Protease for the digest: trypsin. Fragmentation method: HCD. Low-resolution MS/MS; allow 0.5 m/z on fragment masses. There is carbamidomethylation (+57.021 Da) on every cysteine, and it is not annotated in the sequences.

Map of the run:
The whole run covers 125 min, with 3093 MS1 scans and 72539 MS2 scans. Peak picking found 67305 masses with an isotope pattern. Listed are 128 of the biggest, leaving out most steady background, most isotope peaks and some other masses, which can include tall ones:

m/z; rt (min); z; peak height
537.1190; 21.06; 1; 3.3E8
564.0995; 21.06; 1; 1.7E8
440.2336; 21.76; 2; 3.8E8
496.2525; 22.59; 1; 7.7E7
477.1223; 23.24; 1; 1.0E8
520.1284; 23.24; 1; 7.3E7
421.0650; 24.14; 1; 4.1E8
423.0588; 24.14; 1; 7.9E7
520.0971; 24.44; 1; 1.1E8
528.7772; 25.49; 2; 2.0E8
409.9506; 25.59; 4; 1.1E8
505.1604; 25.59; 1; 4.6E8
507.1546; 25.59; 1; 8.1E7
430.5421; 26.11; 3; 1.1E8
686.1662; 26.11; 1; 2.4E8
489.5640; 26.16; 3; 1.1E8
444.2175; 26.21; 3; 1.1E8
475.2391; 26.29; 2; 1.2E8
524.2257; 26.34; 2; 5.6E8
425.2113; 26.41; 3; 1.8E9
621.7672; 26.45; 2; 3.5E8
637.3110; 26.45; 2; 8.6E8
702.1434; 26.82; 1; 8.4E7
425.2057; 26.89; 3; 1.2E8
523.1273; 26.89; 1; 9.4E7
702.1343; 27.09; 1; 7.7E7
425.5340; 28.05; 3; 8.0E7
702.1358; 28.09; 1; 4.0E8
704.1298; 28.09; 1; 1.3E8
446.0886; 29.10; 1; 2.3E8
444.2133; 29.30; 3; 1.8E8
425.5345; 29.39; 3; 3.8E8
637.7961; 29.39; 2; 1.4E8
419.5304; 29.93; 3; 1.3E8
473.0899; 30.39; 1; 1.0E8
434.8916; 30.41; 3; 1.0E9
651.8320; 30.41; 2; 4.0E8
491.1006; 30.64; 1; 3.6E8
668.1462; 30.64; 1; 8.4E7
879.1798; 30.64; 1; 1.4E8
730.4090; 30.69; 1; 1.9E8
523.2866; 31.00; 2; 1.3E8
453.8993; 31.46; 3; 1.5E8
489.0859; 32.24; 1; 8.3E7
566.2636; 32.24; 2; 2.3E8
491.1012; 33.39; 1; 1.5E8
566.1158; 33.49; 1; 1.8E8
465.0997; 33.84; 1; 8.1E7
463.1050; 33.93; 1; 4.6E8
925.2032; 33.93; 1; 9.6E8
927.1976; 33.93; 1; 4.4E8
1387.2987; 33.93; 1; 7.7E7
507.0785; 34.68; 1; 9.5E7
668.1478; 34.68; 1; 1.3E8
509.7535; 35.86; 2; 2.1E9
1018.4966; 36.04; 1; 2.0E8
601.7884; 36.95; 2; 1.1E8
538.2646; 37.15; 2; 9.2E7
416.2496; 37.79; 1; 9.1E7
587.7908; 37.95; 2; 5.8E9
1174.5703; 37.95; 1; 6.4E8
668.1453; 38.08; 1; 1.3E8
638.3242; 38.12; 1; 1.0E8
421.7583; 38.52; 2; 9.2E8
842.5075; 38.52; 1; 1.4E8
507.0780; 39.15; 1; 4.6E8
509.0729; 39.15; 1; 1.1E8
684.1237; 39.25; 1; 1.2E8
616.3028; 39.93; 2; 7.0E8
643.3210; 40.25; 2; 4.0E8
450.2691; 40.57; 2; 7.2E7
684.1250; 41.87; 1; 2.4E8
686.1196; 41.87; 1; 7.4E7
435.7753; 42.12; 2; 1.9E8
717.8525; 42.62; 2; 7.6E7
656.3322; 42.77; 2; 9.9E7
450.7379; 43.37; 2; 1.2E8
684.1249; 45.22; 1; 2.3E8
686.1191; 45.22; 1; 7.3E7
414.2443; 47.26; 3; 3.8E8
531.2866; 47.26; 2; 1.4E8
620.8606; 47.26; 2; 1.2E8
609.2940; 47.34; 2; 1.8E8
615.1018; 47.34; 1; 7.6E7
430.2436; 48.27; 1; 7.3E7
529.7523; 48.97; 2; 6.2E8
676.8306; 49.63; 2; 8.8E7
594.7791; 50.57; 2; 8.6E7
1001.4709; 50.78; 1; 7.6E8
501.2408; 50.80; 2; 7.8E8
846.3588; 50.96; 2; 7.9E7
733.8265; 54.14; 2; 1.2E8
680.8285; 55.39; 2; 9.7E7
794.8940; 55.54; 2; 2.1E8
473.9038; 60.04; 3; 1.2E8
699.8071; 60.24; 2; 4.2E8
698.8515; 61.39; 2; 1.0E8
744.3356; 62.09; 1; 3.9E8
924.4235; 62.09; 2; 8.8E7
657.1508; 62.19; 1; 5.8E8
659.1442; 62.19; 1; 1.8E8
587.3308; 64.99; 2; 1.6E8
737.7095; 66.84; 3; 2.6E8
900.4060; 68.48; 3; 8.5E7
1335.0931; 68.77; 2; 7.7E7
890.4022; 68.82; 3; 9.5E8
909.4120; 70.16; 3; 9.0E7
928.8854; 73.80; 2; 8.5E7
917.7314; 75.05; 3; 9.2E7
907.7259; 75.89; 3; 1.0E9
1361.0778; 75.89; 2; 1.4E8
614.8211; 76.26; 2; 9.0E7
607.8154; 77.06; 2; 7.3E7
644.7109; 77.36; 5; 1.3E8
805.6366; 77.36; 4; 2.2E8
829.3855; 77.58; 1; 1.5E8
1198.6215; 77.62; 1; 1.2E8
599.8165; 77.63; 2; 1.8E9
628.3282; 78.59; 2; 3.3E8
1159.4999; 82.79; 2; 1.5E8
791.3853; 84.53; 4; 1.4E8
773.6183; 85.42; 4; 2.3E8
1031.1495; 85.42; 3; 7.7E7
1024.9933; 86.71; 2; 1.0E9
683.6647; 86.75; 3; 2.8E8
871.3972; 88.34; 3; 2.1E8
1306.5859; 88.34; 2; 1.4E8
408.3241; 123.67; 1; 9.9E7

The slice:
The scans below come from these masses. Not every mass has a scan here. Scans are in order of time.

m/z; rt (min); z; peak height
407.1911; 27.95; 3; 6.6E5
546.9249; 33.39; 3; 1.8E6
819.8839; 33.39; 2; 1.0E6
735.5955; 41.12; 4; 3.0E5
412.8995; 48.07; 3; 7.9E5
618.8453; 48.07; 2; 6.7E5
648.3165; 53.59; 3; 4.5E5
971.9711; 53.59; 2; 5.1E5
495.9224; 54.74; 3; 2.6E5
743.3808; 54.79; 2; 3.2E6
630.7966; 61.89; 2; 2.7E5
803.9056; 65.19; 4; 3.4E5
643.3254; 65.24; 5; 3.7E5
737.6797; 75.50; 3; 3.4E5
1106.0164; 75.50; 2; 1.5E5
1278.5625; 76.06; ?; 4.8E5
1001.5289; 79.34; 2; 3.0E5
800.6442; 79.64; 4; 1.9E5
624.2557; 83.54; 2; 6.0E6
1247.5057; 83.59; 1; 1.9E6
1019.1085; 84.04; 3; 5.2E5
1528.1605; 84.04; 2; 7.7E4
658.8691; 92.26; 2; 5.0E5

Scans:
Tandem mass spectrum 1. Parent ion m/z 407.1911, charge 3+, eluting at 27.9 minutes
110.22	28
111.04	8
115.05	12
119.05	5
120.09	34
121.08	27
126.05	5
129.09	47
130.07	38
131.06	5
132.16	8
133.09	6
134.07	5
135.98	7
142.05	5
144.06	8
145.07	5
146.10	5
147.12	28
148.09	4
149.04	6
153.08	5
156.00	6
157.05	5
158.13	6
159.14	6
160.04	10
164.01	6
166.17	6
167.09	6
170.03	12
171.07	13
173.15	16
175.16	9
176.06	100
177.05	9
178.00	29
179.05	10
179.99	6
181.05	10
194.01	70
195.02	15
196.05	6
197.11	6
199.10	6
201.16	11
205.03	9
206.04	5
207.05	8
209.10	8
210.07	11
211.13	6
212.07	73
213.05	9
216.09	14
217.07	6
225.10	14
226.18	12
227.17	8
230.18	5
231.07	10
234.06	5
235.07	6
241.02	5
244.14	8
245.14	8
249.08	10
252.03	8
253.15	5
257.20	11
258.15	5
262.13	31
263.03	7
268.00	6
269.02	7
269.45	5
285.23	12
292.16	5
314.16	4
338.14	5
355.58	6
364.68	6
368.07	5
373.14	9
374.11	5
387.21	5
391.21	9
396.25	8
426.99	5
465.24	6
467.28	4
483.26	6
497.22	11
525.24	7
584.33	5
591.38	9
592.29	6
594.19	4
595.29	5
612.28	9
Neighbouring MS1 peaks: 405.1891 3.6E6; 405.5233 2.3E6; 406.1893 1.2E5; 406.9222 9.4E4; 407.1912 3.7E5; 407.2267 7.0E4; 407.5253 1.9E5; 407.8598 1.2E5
Peak identities: [(147.12, "y1"), (262.13, "y2"), (391.21, "y3"), (591.38, "y5"), (216.09, "b2"), (129.09, "y1-H2O"), (373.14, "y3-H2O"), (110.22, "imm. H"), (120.09, "imm. F")]
Candidate sequences:
1) SQEFHSLEDK | 99%

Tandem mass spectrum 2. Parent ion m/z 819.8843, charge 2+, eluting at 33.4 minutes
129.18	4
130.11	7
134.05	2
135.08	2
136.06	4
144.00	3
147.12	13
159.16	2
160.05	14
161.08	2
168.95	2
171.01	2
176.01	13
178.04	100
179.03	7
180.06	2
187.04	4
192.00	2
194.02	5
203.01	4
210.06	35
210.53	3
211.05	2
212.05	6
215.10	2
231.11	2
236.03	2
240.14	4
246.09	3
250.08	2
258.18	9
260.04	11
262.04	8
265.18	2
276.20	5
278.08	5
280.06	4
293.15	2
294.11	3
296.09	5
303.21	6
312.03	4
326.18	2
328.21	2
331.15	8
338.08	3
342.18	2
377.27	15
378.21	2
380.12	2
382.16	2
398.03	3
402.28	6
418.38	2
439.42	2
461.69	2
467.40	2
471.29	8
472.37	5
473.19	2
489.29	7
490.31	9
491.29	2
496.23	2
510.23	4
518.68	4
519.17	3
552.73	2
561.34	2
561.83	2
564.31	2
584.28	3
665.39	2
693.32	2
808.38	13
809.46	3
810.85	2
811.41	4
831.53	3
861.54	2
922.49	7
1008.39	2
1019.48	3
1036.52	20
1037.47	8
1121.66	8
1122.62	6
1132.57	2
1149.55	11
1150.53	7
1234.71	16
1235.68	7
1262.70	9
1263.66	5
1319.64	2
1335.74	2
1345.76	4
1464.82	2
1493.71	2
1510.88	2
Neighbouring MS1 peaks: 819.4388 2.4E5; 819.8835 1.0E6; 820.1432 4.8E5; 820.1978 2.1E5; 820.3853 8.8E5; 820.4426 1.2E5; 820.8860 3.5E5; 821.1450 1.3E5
Peak identities: [(147.12, "y1"), (276.20, "y2"), (377.27, "y3"), (490.31, "y4"), (831.53, "y7"), (293.15, "b2"), (564.31, "b4"), (693.32, "b5"), (808.38, "b6"), (922.49, "b7"), (1036.52, "b8"), (1149.55, "b9"), (1262.70, "b10"), (129.18, "y1-H2O"), (130.11, "y1-NH3"), (258.18, "y2-H2O"), (1019.48, "b8-NH3"), (1345.76, "b11-H2O"), (265.18, "a2"), (1234.71, "a10"), (378.21, "y3 isotope"), (491.29, "y4 isotope"), (809.46, "b6 isotope"), (1037.47, "b8 isotope"), (1150.53, "b9 isotope"), (1263.66, "b10 isotope")]
Candidate sequences:
1) YERDEDNNLLTEK | 99%

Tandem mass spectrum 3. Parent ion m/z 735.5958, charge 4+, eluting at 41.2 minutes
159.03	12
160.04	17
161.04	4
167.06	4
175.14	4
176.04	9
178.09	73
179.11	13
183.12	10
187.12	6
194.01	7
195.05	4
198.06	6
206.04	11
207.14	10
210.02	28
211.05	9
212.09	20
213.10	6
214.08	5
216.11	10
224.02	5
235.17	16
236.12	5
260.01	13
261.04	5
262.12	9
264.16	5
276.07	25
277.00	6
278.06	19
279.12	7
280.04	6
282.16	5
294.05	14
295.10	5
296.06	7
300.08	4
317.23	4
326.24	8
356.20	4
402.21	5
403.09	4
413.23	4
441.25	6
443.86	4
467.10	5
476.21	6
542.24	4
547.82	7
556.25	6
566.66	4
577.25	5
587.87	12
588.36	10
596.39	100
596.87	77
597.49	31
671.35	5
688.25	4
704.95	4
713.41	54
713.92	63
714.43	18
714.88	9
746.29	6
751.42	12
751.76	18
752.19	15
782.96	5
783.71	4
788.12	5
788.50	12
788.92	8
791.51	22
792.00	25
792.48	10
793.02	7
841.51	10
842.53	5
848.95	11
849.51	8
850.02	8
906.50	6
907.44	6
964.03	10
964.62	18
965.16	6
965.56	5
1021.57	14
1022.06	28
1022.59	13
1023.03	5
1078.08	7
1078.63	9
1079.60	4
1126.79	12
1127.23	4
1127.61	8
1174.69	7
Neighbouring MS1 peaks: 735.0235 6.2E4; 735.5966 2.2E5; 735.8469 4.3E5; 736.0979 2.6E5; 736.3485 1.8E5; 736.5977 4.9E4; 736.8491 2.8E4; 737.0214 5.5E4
Peak identities: [(175.14, "y1"), (841.51, "y11"), (596.39, "y14 2+"), (713.41, "y16 2+"), (791.51, "y18 2+"), (848.95, "y19 2+"), (906.50, "y20 2+"), (964.03, "y21 2+"), (1021.57, "y22 2+"), (1078.08, "y23 2+"), (1126.79, "y24 2+"), (159.03, "b2"), (216.11, "b3"), (317.23, "b4"), (688.25, "b8"), (198.06, "b3-H2O"), (356.20, "b5-H2O"), (542.24, "b7-H2O"), (751.76, "y24 3+ or b23 3+"), (842.53, "y11 isotope")]
Candidate sequences:
1) TGGTGGEQPLDDDDGVPHPPRPGGGAAAAGGR | 99%

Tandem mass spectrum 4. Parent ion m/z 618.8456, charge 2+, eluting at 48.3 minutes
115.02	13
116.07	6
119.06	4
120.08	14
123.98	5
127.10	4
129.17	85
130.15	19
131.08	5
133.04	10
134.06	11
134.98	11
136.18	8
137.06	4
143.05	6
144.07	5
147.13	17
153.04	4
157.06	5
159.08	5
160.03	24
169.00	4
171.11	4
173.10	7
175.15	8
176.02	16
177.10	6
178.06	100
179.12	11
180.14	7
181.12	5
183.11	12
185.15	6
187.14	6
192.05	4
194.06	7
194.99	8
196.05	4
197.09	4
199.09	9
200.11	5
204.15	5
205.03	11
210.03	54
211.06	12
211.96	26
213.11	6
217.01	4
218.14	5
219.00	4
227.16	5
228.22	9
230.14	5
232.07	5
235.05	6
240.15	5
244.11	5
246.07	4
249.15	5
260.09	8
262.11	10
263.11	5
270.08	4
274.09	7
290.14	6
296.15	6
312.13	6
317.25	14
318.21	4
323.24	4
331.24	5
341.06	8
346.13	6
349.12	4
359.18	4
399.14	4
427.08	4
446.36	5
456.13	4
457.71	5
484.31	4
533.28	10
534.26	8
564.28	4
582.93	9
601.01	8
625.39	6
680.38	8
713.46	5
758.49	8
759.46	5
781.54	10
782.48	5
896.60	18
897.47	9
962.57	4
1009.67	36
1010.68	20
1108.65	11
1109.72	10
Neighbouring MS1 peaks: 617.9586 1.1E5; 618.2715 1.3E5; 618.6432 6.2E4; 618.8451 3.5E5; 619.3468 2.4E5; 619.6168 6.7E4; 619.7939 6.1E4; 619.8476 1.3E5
Peak identities: [(147.13, "y1"), (260.09, "y2"), (317.25, "y3"), (446.36, "y4"), (533.28, "y5"), (680.38, "y6"), (781.54, "y7"), (896.60, "y8"), (1009.67, "y9"), (1108.65, "y10"), (228.22, "b2"), (129.17, "y1-H2O"), (210.03, "b2-H2O"), (323.24, "b3-H2O"), (120.08, "imm. F"), (782.48, "y7 isotope"), (897.47, "y8 isotope"), (1010.68, "y9 isotope")]
Candidate sequences:
1) KVLDTFSEGLK | 99%

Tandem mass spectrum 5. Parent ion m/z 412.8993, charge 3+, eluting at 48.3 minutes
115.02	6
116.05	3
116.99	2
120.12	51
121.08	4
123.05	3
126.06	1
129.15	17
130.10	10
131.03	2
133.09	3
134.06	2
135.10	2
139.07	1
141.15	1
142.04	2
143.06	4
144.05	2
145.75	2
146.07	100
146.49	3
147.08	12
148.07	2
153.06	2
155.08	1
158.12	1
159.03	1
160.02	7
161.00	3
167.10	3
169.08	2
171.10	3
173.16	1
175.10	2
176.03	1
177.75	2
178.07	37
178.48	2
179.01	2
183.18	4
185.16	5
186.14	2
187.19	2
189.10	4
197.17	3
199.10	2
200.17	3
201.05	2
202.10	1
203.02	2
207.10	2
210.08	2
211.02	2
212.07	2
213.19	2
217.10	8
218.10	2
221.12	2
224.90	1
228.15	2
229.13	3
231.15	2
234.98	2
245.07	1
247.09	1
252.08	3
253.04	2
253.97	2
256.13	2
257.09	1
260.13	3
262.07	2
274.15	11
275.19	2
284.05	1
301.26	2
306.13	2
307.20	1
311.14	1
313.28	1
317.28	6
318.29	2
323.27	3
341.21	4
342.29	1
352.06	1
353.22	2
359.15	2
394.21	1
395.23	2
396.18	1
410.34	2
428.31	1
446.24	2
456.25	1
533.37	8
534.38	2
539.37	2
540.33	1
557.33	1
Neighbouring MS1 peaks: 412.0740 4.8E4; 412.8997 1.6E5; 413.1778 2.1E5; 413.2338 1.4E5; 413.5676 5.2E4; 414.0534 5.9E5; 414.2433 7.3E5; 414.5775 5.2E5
Same neutral mass as scan 4, at another charge and at about the same time. Shared peaks include that scan's b2, y2, y3, y4 and y5.
Peak identities: [(260.13, "y2"), (317.28, "y3"), (446.24, "y4"), (533.37, "y5"), (228.15, "b2"), (129.15, "y1-H2O"), (323.27, "b3-H2O"), (200.17, "a2"), (120.12, "imm. F"), (534.38, "y5 isotope")]
Candidate sequences:
1) KVLDTFSEGLK | 99%

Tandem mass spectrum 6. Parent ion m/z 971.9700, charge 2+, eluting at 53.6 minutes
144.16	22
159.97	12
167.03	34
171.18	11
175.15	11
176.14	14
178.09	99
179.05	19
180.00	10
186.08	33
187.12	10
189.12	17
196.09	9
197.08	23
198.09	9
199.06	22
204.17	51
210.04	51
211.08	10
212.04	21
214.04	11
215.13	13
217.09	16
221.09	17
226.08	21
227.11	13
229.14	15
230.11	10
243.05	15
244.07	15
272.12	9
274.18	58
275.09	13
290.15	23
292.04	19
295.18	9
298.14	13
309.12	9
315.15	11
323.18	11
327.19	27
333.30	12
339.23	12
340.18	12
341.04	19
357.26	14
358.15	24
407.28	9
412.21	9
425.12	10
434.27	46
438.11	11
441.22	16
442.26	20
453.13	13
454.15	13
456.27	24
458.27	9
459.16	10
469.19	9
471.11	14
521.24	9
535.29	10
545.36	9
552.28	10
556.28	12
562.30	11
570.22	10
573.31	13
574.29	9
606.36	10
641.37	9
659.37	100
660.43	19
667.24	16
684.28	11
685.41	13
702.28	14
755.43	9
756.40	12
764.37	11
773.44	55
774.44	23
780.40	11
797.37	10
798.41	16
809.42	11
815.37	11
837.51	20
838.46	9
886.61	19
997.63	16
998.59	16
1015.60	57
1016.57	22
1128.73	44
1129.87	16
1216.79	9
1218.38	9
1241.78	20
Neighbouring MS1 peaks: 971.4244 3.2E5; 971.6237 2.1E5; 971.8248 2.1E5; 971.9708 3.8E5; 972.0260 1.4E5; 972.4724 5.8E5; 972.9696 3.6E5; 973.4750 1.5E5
Peak identities: [(204.17, "y2"), (333.30, "y3"), (434.27, "y4"), (562.30, "y5"), (659.37, "y6"), (773.44, "y7"), (886.61, "y8"), (1015.60, "y9"), (1128.73, "y10"), (1241.78, "y11"), (217.09, "b2"), (459.16, "b4"), (573.31, "b5"), (702.28, "b6"), (815.37, "b7"), (186.08, "y2-H2O"), (641.37, "y6-H2O"), (755.43, "y7-H2O"), (756.40, "y7-NH3"), (199.06, "b2-H2O"), (327.19, "b3-H2O"), (441.22, "b4-H2O"), (442.26, "b4-NH3"), (556.28, "b5-NH3"), (684.28, "b6-H2O"), (797.37, "b7-H2O"), (798.41, "b7-NH3"), (189.12, "a2"), (545.36, "a5 or y5-NH3"), (660.43, "y6 isotope"), (774.44, "y7 isotope"), (1016.57, "y9 isotope"), (1129.87, "y10 isotope")]
Candidate sequences:
1) DTQNNELIEINPQTEGK | 99%

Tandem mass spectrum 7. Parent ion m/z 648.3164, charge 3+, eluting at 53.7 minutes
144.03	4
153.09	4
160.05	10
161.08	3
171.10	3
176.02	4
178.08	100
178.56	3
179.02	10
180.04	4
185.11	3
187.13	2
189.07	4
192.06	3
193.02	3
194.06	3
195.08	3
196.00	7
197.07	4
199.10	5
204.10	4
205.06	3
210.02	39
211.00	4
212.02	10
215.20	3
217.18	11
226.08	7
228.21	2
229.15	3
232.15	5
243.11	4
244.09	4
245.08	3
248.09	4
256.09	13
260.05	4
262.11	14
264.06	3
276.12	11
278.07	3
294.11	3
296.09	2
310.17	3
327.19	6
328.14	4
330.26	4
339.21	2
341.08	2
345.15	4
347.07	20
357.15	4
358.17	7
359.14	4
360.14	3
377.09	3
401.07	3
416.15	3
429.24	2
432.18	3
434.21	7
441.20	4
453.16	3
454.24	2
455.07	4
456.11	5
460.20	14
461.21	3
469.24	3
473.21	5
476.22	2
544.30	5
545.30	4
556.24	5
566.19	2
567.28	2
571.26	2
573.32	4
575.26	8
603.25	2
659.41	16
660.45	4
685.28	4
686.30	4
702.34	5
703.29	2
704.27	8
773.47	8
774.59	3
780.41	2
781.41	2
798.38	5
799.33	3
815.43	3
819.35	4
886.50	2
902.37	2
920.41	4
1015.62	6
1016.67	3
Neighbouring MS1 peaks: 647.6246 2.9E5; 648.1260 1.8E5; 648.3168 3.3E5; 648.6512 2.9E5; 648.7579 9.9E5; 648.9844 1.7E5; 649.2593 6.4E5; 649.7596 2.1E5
The same neutral mass as scan 6, at another charge and at about the same time. Recurring here: scan 6's b5, b6, b7, y4, y6, y7, y8 and y9.
Peak identities: [(434.21, "y4"), (659.41, "y6"), (773.47, "y7"), (886.50, "y8"), (1015.62, "y9"), (217.18, "b2"), (345.15, "b3"), (573.32, "b5"), (702.34, "b6"), (815.43, "b7"), (544.30, "y5-H2O"), (199.10, "b2-H2O"), (327.19, "b3-H2O"), (441.20, "b4-H2O"), (660.45, "y6 isotope"), (703.29, "b6 isotope"), (774.59, "y7 isotope"), (1016.67, "y9 isotope")]
Candidate sequences:
1) DTQNNELIEINPQTEGK | 99%

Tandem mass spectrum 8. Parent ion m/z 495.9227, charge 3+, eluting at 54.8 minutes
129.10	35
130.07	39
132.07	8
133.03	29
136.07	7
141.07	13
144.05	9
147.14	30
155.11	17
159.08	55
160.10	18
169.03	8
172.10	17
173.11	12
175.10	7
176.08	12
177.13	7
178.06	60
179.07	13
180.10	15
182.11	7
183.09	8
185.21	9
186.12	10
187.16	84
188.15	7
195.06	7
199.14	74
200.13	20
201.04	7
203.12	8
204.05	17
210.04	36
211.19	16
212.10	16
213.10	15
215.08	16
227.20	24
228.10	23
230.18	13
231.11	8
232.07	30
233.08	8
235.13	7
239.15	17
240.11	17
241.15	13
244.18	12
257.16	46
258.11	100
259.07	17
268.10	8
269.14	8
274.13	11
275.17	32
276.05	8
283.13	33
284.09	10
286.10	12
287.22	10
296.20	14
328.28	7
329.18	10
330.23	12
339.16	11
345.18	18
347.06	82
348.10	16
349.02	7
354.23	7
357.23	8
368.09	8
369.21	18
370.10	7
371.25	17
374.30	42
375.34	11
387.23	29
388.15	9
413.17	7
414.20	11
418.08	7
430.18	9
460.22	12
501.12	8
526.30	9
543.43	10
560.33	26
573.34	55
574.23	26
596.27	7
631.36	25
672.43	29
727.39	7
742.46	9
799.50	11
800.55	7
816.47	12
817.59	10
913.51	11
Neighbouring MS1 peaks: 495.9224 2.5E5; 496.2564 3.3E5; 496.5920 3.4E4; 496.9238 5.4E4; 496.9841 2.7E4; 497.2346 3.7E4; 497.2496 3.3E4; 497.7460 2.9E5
Peak identities: [(147.14, "y1"), (275.17, "y2"), (374.30, "y3"), (560.33, "y4"), (631.36, "y5"), (816.47, "y7"), (913.51, "y8"), (227.20, "b2"), (387.23, "b3"), (573.34, "b5"), (727.39, "b7"), (129.10, "y1-H2O"), (130.07, "y1-NH3"), (257.16, "y2-H2O"), (357.23, "y3-NH3"), (369.21, "b3-H2O"), (199.14, "a2"), (159.08, "imm. W"), (375.34, "y3 isotope"), (388.15, "b3 isotope"), (574.23, "b5 isotope")]
Candidate sequences:
1) LICADPGQAWVQK | 99%

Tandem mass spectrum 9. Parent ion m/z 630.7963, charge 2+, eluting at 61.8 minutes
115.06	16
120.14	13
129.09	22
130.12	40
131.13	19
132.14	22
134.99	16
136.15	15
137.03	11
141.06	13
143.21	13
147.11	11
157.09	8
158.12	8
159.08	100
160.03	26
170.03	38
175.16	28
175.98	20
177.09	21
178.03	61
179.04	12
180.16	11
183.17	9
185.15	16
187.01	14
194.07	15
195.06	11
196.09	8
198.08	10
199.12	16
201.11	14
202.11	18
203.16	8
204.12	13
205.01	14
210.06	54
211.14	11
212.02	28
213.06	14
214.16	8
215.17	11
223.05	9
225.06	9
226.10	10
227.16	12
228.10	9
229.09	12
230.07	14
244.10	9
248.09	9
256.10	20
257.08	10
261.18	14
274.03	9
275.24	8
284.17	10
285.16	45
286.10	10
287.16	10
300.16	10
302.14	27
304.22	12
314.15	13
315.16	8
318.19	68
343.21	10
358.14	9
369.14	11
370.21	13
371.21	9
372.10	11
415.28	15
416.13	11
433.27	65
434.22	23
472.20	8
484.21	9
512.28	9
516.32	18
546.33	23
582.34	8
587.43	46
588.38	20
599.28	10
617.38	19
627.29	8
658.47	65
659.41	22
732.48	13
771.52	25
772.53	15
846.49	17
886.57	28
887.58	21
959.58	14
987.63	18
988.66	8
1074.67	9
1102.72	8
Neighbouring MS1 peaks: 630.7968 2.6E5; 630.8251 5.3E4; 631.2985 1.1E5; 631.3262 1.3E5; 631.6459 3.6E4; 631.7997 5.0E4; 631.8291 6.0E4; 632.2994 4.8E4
Peak identities: [(147.11, "y1"), (204.12, "y2"), (261.18, "y3"), (318.19, "y4"), (433.27, "y5"), (546.33, "y6"), (617.38, "y7"), (732.48, "y8"), (846.49, "y9"), (959.58, "y10"), (1074.67, "y11"), (302.14, "b2"), (415.28, "b3"), (129.09, "y1-H2O"), (130.12, "y1-NH3"), (284.17, "b2-H2O"), (512.28, "b4-NH3"), (627.29, "b5-NH3"), (274.03, "a2 or y6 2+"), (300.16, "y4-H2O or y7-H2O 2+"), (434.22, "y5 isotope")]
Candidate sequences:
1) WDLNDALDGGGK | 99%

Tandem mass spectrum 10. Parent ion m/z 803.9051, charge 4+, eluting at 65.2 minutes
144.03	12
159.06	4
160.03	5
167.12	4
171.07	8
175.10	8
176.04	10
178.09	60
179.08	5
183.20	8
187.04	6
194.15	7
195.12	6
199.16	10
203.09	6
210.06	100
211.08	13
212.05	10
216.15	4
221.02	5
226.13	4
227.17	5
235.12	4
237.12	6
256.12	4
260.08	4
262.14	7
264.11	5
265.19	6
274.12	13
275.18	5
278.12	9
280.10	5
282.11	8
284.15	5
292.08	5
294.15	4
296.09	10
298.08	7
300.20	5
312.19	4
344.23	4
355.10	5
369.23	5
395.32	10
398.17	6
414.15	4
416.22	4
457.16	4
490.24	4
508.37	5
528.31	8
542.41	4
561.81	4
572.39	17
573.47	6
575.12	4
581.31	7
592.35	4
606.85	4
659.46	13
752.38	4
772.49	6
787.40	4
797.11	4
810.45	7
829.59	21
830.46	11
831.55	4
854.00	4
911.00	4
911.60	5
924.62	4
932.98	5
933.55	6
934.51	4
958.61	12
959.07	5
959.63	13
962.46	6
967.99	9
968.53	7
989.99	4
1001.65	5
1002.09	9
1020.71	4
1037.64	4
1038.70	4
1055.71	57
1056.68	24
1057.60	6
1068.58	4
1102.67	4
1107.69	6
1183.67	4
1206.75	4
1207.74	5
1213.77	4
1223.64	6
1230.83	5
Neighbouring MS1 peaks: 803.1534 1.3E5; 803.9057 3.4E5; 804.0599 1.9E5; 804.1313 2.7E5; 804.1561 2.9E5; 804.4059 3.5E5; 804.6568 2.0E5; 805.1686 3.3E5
Peak identities: [(175.10, "y1"), (572.39, "y5"), (659.46, "y6"), (772.49, "y7"), (829.59, "y8"), (958.61, "y9"), (1055.71, "y10"), (528.31, "y10 2+"), (967.99, "y26 3+"), (312.19, "b3"), (395.32, "b4-H2O"), (508.37, "b5-H2O"), (183.20, "a2"), (573.47, "y5 isotope"), (830.46, "y8 isotope"), (1056.68, "y10 isotope")]
Candidate sequences:
1) LPTTLELGHCIIHAENDDKPEGLSPSVNR | 99%

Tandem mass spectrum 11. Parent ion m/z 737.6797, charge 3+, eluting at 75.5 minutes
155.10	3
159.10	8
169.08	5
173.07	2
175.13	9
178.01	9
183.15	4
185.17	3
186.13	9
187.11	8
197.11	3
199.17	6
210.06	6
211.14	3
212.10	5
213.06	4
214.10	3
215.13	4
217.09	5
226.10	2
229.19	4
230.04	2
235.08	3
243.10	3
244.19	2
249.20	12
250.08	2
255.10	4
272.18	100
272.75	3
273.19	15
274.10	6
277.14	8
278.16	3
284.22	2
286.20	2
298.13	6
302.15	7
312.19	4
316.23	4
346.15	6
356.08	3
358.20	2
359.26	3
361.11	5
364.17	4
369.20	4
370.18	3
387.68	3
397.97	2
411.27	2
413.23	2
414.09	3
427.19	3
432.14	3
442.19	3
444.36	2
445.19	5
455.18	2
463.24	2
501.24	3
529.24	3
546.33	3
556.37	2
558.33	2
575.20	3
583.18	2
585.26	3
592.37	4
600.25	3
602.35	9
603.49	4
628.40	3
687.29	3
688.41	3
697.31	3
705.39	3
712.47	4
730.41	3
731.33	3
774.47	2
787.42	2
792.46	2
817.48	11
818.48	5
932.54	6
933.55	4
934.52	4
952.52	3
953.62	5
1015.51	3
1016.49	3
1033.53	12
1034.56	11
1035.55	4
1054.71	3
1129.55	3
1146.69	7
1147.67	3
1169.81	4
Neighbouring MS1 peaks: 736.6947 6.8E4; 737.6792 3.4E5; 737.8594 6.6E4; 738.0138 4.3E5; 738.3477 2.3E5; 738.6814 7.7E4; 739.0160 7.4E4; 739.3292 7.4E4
Peak identities: [(175.13, "y1"), (272.18, "y2"), (501.24, "y4"), (602.35, "y5"), (730.41, "y6"), (817.48, "y7"), (932.54, "y8"), (1033.53, "y9"), (1146.69, "y10"), (277.14, "b2"), (364.17, "b3"), (463.24, "b4"), (592.37, "b5"), (705.39, "b6"), (792.46, "b7"), (952.52, "b8"), (346.15, "b3-H2O"), (774.47, "b7-H2O"), (249.20, "a2"), (603.49, "y5 isotope"), (818.48, "y7 isotope"), (1147.67, "y10 isotope")]
Candidate sequences:
1) FESVELSCIITDSQTNDPR | 99%

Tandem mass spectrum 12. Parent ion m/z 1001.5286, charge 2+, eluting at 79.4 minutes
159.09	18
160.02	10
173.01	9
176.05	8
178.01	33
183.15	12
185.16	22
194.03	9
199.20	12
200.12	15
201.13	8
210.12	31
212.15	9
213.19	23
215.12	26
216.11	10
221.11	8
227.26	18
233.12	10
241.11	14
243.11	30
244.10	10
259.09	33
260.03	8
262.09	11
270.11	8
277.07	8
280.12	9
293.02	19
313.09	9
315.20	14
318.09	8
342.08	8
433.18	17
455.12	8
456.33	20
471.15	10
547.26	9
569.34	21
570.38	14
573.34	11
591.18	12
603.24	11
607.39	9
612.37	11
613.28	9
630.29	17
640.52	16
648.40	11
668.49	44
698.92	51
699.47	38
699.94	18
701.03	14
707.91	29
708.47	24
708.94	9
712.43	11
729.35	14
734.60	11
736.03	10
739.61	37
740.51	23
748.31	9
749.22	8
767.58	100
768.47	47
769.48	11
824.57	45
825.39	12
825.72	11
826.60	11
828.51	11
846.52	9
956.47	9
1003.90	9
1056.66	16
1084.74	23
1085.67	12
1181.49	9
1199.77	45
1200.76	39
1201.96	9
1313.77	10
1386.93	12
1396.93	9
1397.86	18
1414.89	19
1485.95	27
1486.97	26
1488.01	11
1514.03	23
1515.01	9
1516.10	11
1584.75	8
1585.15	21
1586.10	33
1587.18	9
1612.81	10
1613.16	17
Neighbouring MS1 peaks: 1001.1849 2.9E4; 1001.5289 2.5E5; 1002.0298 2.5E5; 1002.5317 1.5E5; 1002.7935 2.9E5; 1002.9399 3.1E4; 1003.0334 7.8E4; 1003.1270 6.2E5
Peak identities: [(277.07, "y2"), (456.33, "b4"), (569.34, "b5"), (668.49, "b6"), (767.58, "b7"), (824.57, "b8"), (1084.74, "b10"), (1199.77, "b11"), (1313.77, "b12"), (1414.89, "b13"), (1514.03, "b14"), (1397.86, "b13-NH3"), (640.52, "a6"), (739.61, "a7"), (1056.66, "a10"), (768.47, "b7 isotope"), (825.39, "b8 isotope"), (1085.67, "b10 isotope"), (1200.76, "b11 isotope"), (1515.01, "b14 isotope")]
Candidate sequences:
1) RLGELVVGPYDNTVVLEE | 99%

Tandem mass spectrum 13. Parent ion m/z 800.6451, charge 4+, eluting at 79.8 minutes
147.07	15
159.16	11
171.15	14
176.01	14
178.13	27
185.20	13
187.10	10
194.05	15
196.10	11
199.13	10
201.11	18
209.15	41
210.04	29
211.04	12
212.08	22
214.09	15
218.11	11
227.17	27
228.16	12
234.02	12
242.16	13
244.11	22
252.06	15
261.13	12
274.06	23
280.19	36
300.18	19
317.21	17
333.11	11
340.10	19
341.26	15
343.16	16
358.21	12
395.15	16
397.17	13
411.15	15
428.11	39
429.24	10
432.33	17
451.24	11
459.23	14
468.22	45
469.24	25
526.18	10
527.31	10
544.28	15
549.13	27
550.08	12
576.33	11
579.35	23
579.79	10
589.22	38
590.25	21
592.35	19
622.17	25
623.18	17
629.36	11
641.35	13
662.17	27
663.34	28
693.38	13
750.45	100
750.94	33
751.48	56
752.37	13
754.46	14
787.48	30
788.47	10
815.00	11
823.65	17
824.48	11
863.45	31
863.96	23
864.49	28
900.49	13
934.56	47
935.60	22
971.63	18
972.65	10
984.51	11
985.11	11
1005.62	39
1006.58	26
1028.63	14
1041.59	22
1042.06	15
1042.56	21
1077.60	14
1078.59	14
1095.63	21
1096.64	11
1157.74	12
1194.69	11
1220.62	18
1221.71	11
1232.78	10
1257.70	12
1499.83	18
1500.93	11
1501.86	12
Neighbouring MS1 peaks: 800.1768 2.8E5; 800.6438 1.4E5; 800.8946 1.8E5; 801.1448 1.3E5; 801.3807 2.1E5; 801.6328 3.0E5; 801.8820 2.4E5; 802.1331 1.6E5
Peak identities: [(147.07, "y1"), (317.21, "y3"), (159.16, "y3 2+"), (432.33, "y4"), (592.35, "y5"), (663.34, "y6"), (750.45, "y7"), (863.45, "y8"), (934.56, "y9"), (468.22, "y9 2+"), (1005.62, "y10"), (1232.78, "y13"), (209.15, "b2"), (280.19, "b3"), (971.63, "b9"), (1028.63, "b10"), (579.35, "b11 2+"), (1499.83, "b14"), (984.51, "b18 2+"), (1041.59, "b20 2+"), (300.18, "y3-NH3"), (935.60, "y9 isotope"), (1006.58, "y10 isotope"), (1500.93, "b14 isotope")]
Candidate sequences:
1) AHAPACHLLGEVQDPELEGGLAAISACDGLK | 99%

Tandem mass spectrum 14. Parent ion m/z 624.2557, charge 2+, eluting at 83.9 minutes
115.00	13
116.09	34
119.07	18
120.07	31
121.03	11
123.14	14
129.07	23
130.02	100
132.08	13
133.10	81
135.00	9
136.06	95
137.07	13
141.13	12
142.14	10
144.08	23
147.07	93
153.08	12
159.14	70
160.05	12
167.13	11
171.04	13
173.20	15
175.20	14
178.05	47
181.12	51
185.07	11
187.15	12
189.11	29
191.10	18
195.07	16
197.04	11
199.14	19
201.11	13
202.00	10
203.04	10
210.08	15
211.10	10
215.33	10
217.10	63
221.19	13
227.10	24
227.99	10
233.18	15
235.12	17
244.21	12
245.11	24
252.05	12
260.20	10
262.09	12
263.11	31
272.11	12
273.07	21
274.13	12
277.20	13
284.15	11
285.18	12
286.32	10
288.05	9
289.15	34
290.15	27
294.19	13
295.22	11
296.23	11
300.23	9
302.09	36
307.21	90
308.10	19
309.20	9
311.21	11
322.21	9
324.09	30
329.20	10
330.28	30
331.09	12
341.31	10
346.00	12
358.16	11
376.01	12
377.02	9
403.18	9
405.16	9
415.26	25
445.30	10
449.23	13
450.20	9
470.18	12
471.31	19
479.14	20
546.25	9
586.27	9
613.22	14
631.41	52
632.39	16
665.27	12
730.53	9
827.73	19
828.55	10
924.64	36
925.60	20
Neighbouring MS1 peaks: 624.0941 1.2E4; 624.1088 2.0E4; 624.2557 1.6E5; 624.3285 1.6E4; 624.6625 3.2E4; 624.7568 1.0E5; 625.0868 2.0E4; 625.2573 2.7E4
Peak identities: [(147.07, "y1"), (307.21, "y2"), (470.18, "y3"), (217.10, "b2"), (330.28, "b3"), (631.41, "b5"), (289.15, "y2-H2O"), (199.14, "b2-H2O"), (189.11, "a2"), (302.09, "a3"), (120.07, "imm. F"), (136.06, "imm. Y"), (159.14, "imm. W"), (632.39, "b5 isotope")]
Candidate sequences:
1) TDIWDFYCQ | 99%

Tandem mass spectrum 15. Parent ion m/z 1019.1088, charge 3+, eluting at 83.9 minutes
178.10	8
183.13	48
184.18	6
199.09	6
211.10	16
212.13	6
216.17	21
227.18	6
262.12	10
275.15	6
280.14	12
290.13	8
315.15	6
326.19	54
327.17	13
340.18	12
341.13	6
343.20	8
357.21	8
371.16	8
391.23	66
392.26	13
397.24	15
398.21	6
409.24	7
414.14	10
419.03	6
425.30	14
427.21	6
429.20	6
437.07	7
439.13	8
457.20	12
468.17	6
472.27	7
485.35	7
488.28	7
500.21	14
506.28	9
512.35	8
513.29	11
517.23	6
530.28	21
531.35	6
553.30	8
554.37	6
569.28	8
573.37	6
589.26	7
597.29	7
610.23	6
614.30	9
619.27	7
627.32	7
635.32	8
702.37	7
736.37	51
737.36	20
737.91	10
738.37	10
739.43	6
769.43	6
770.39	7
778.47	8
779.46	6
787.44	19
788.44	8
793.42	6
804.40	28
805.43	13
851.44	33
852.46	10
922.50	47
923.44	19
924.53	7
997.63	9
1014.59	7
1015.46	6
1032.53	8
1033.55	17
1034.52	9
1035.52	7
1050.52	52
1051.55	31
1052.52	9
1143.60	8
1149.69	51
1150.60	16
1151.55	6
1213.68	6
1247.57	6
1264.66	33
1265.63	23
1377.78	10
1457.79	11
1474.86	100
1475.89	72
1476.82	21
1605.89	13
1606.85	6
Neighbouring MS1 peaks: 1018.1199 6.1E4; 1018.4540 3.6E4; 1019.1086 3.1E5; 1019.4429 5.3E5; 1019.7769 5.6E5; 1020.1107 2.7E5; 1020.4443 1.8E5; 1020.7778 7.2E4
Peak identities: [(391.23, "y3"), (506.28, "y4"), (635.32, "y5"), (736.37, "y6"), (851.44, "y7"), (922.50, "y8"), (1050.52, "y9"), (1149.69, "y10"), (1264.66, "y11"), (1377.78, "y12"), (1474.86, "y13"), (737.91, "y13 2+"), (1605.89, "y14"), (216.17, "b2"), (530.28, "b5"), (804.40, "b7"), (1014.59, "b9"), (1143.60, "b10"), (488.28, "y4-H2O"), (1032.53, "y9-H2O"), (1033.55, "y9-NH3"), (1247.57, "y11-NH3"), (199.09, "b2-NH3"), (512.35, "b5-H2O"), (513.29, "b5-NH3"), (627.32, "b6-NH3"), (787.44, "b7-NH3"), (392.26, "y3 isotope"), (531.35, "b5 isotope"), (737.36, "y6 isotope"), (788.44, "b7-NH3 isotope"), (805.43, "b7 isotope"), (852.46, "y7 isotope"), (923.44, "y8 isotope"), (1034.52, "y9-NH3 isotope"), (1051.55, "y9 isotope"), (1150.60, "y10 isotope"), (1265.63, "y11 isotope"), (1475.89, "y13 isotope"), (1606.85, "y14 isotope")]
Candidate sequences:
1) TNTNVNCPIECFMPLDVQADTEDSRE | 99%

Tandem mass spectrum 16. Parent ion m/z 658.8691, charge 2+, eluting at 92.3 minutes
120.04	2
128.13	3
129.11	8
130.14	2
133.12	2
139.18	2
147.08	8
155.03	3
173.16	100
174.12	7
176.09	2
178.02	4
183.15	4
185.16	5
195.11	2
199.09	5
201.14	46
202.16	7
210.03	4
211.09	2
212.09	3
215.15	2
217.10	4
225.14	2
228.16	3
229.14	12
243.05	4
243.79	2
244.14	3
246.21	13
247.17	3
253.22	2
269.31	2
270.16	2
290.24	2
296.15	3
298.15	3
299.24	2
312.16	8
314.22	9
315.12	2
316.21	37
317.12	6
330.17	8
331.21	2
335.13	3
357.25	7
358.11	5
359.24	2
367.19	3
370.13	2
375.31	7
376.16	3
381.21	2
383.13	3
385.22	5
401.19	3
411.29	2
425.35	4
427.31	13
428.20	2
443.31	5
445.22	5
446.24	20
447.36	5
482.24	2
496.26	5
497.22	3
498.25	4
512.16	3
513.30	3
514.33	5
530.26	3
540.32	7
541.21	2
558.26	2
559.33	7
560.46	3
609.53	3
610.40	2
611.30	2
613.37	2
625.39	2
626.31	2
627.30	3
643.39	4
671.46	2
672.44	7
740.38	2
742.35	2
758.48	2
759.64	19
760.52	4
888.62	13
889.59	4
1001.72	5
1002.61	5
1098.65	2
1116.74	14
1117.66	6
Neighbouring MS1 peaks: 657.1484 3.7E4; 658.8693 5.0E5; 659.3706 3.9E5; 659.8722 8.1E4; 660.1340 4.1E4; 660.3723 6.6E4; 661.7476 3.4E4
Peak identities: [(147.08, "y1"), (246.21, "y2"), (375.31, "y3"), (446.24, "y4"), (559.33, "y5"), (672.44, "y6"), (759.64, "y7"), (888.62, "y8"), (1001.72, "y9"), (1116.74, "y10"), (201.14, "b2"), (316.21, "b3"), (758.48, "b7"), (129.11, "y1-H2O"), (229.14, "y2-NH3"), (357.25, "y3-H2O"), (183.15, "b2-H2O"), (298.15, "b3-H2O"), (540.32, "b5-H2O"), (627.30, "b6-H2O"), (173.16, "a2"), (401.19, "a4"), (530.26, "a5"), (447.36, "y4 isotope"), (541.21, "b5-H2O isotope"), (560.46, "y5 isotope"), (760.52, "y7 isotope"), (889.59, "y8 isotope"), (1117.66, "y10 isotope")]
Candidate sequences:
1) SLDLESIIAEVK | 99%

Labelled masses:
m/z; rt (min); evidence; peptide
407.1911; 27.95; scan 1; SQEFHSLEDK
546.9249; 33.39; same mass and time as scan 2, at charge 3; YERDEDNNLLTEK
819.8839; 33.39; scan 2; YERDEDNNLLTEK
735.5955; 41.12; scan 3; TGGTGGEQPLDDDDGVPHPPRPGGGAAAAGGR
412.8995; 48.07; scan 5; KVLDTFSEGLK
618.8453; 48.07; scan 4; KVLDTFSEGLK
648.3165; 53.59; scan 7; DTQNNELIEINPQTEGK
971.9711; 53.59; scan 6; DTQNNELIEINPQTEGK
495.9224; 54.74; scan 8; LICADPGQAWVQK
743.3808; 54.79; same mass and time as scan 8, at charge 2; LICADPGQAWVQK
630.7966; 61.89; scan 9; WDLNDALDGGGK
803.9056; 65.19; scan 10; LPTTLELGHCIIHAENDDKPEGLSPSVNR
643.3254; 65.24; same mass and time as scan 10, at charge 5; LPTTLELGHCIIHAENDDKPEGLSPSVNR
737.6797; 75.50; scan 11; FESVELSCIITDSQTNDPR
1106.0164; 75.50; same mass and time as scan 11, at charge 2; FESVELSCIITDSQTNDPR
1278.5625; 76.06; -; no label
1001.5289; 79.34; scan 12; RLGELVVGPYDNTVVLEE
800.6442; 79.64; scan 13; AHAPACHLLGEVQDPELEGGLAAISACDGLK
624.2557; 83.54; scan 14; TDIWDFYCQ
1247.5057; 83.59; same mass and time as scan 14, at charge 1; TDIWDFYCQ
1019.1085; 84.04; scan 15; TNTNVNCPIECFMPLDVQADTEDSRE
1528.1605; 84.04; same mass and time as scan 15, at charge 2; TNTNVNCPIECFMPLDVQADTEDSRE
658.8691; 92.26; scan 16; SLDLESIIAEVK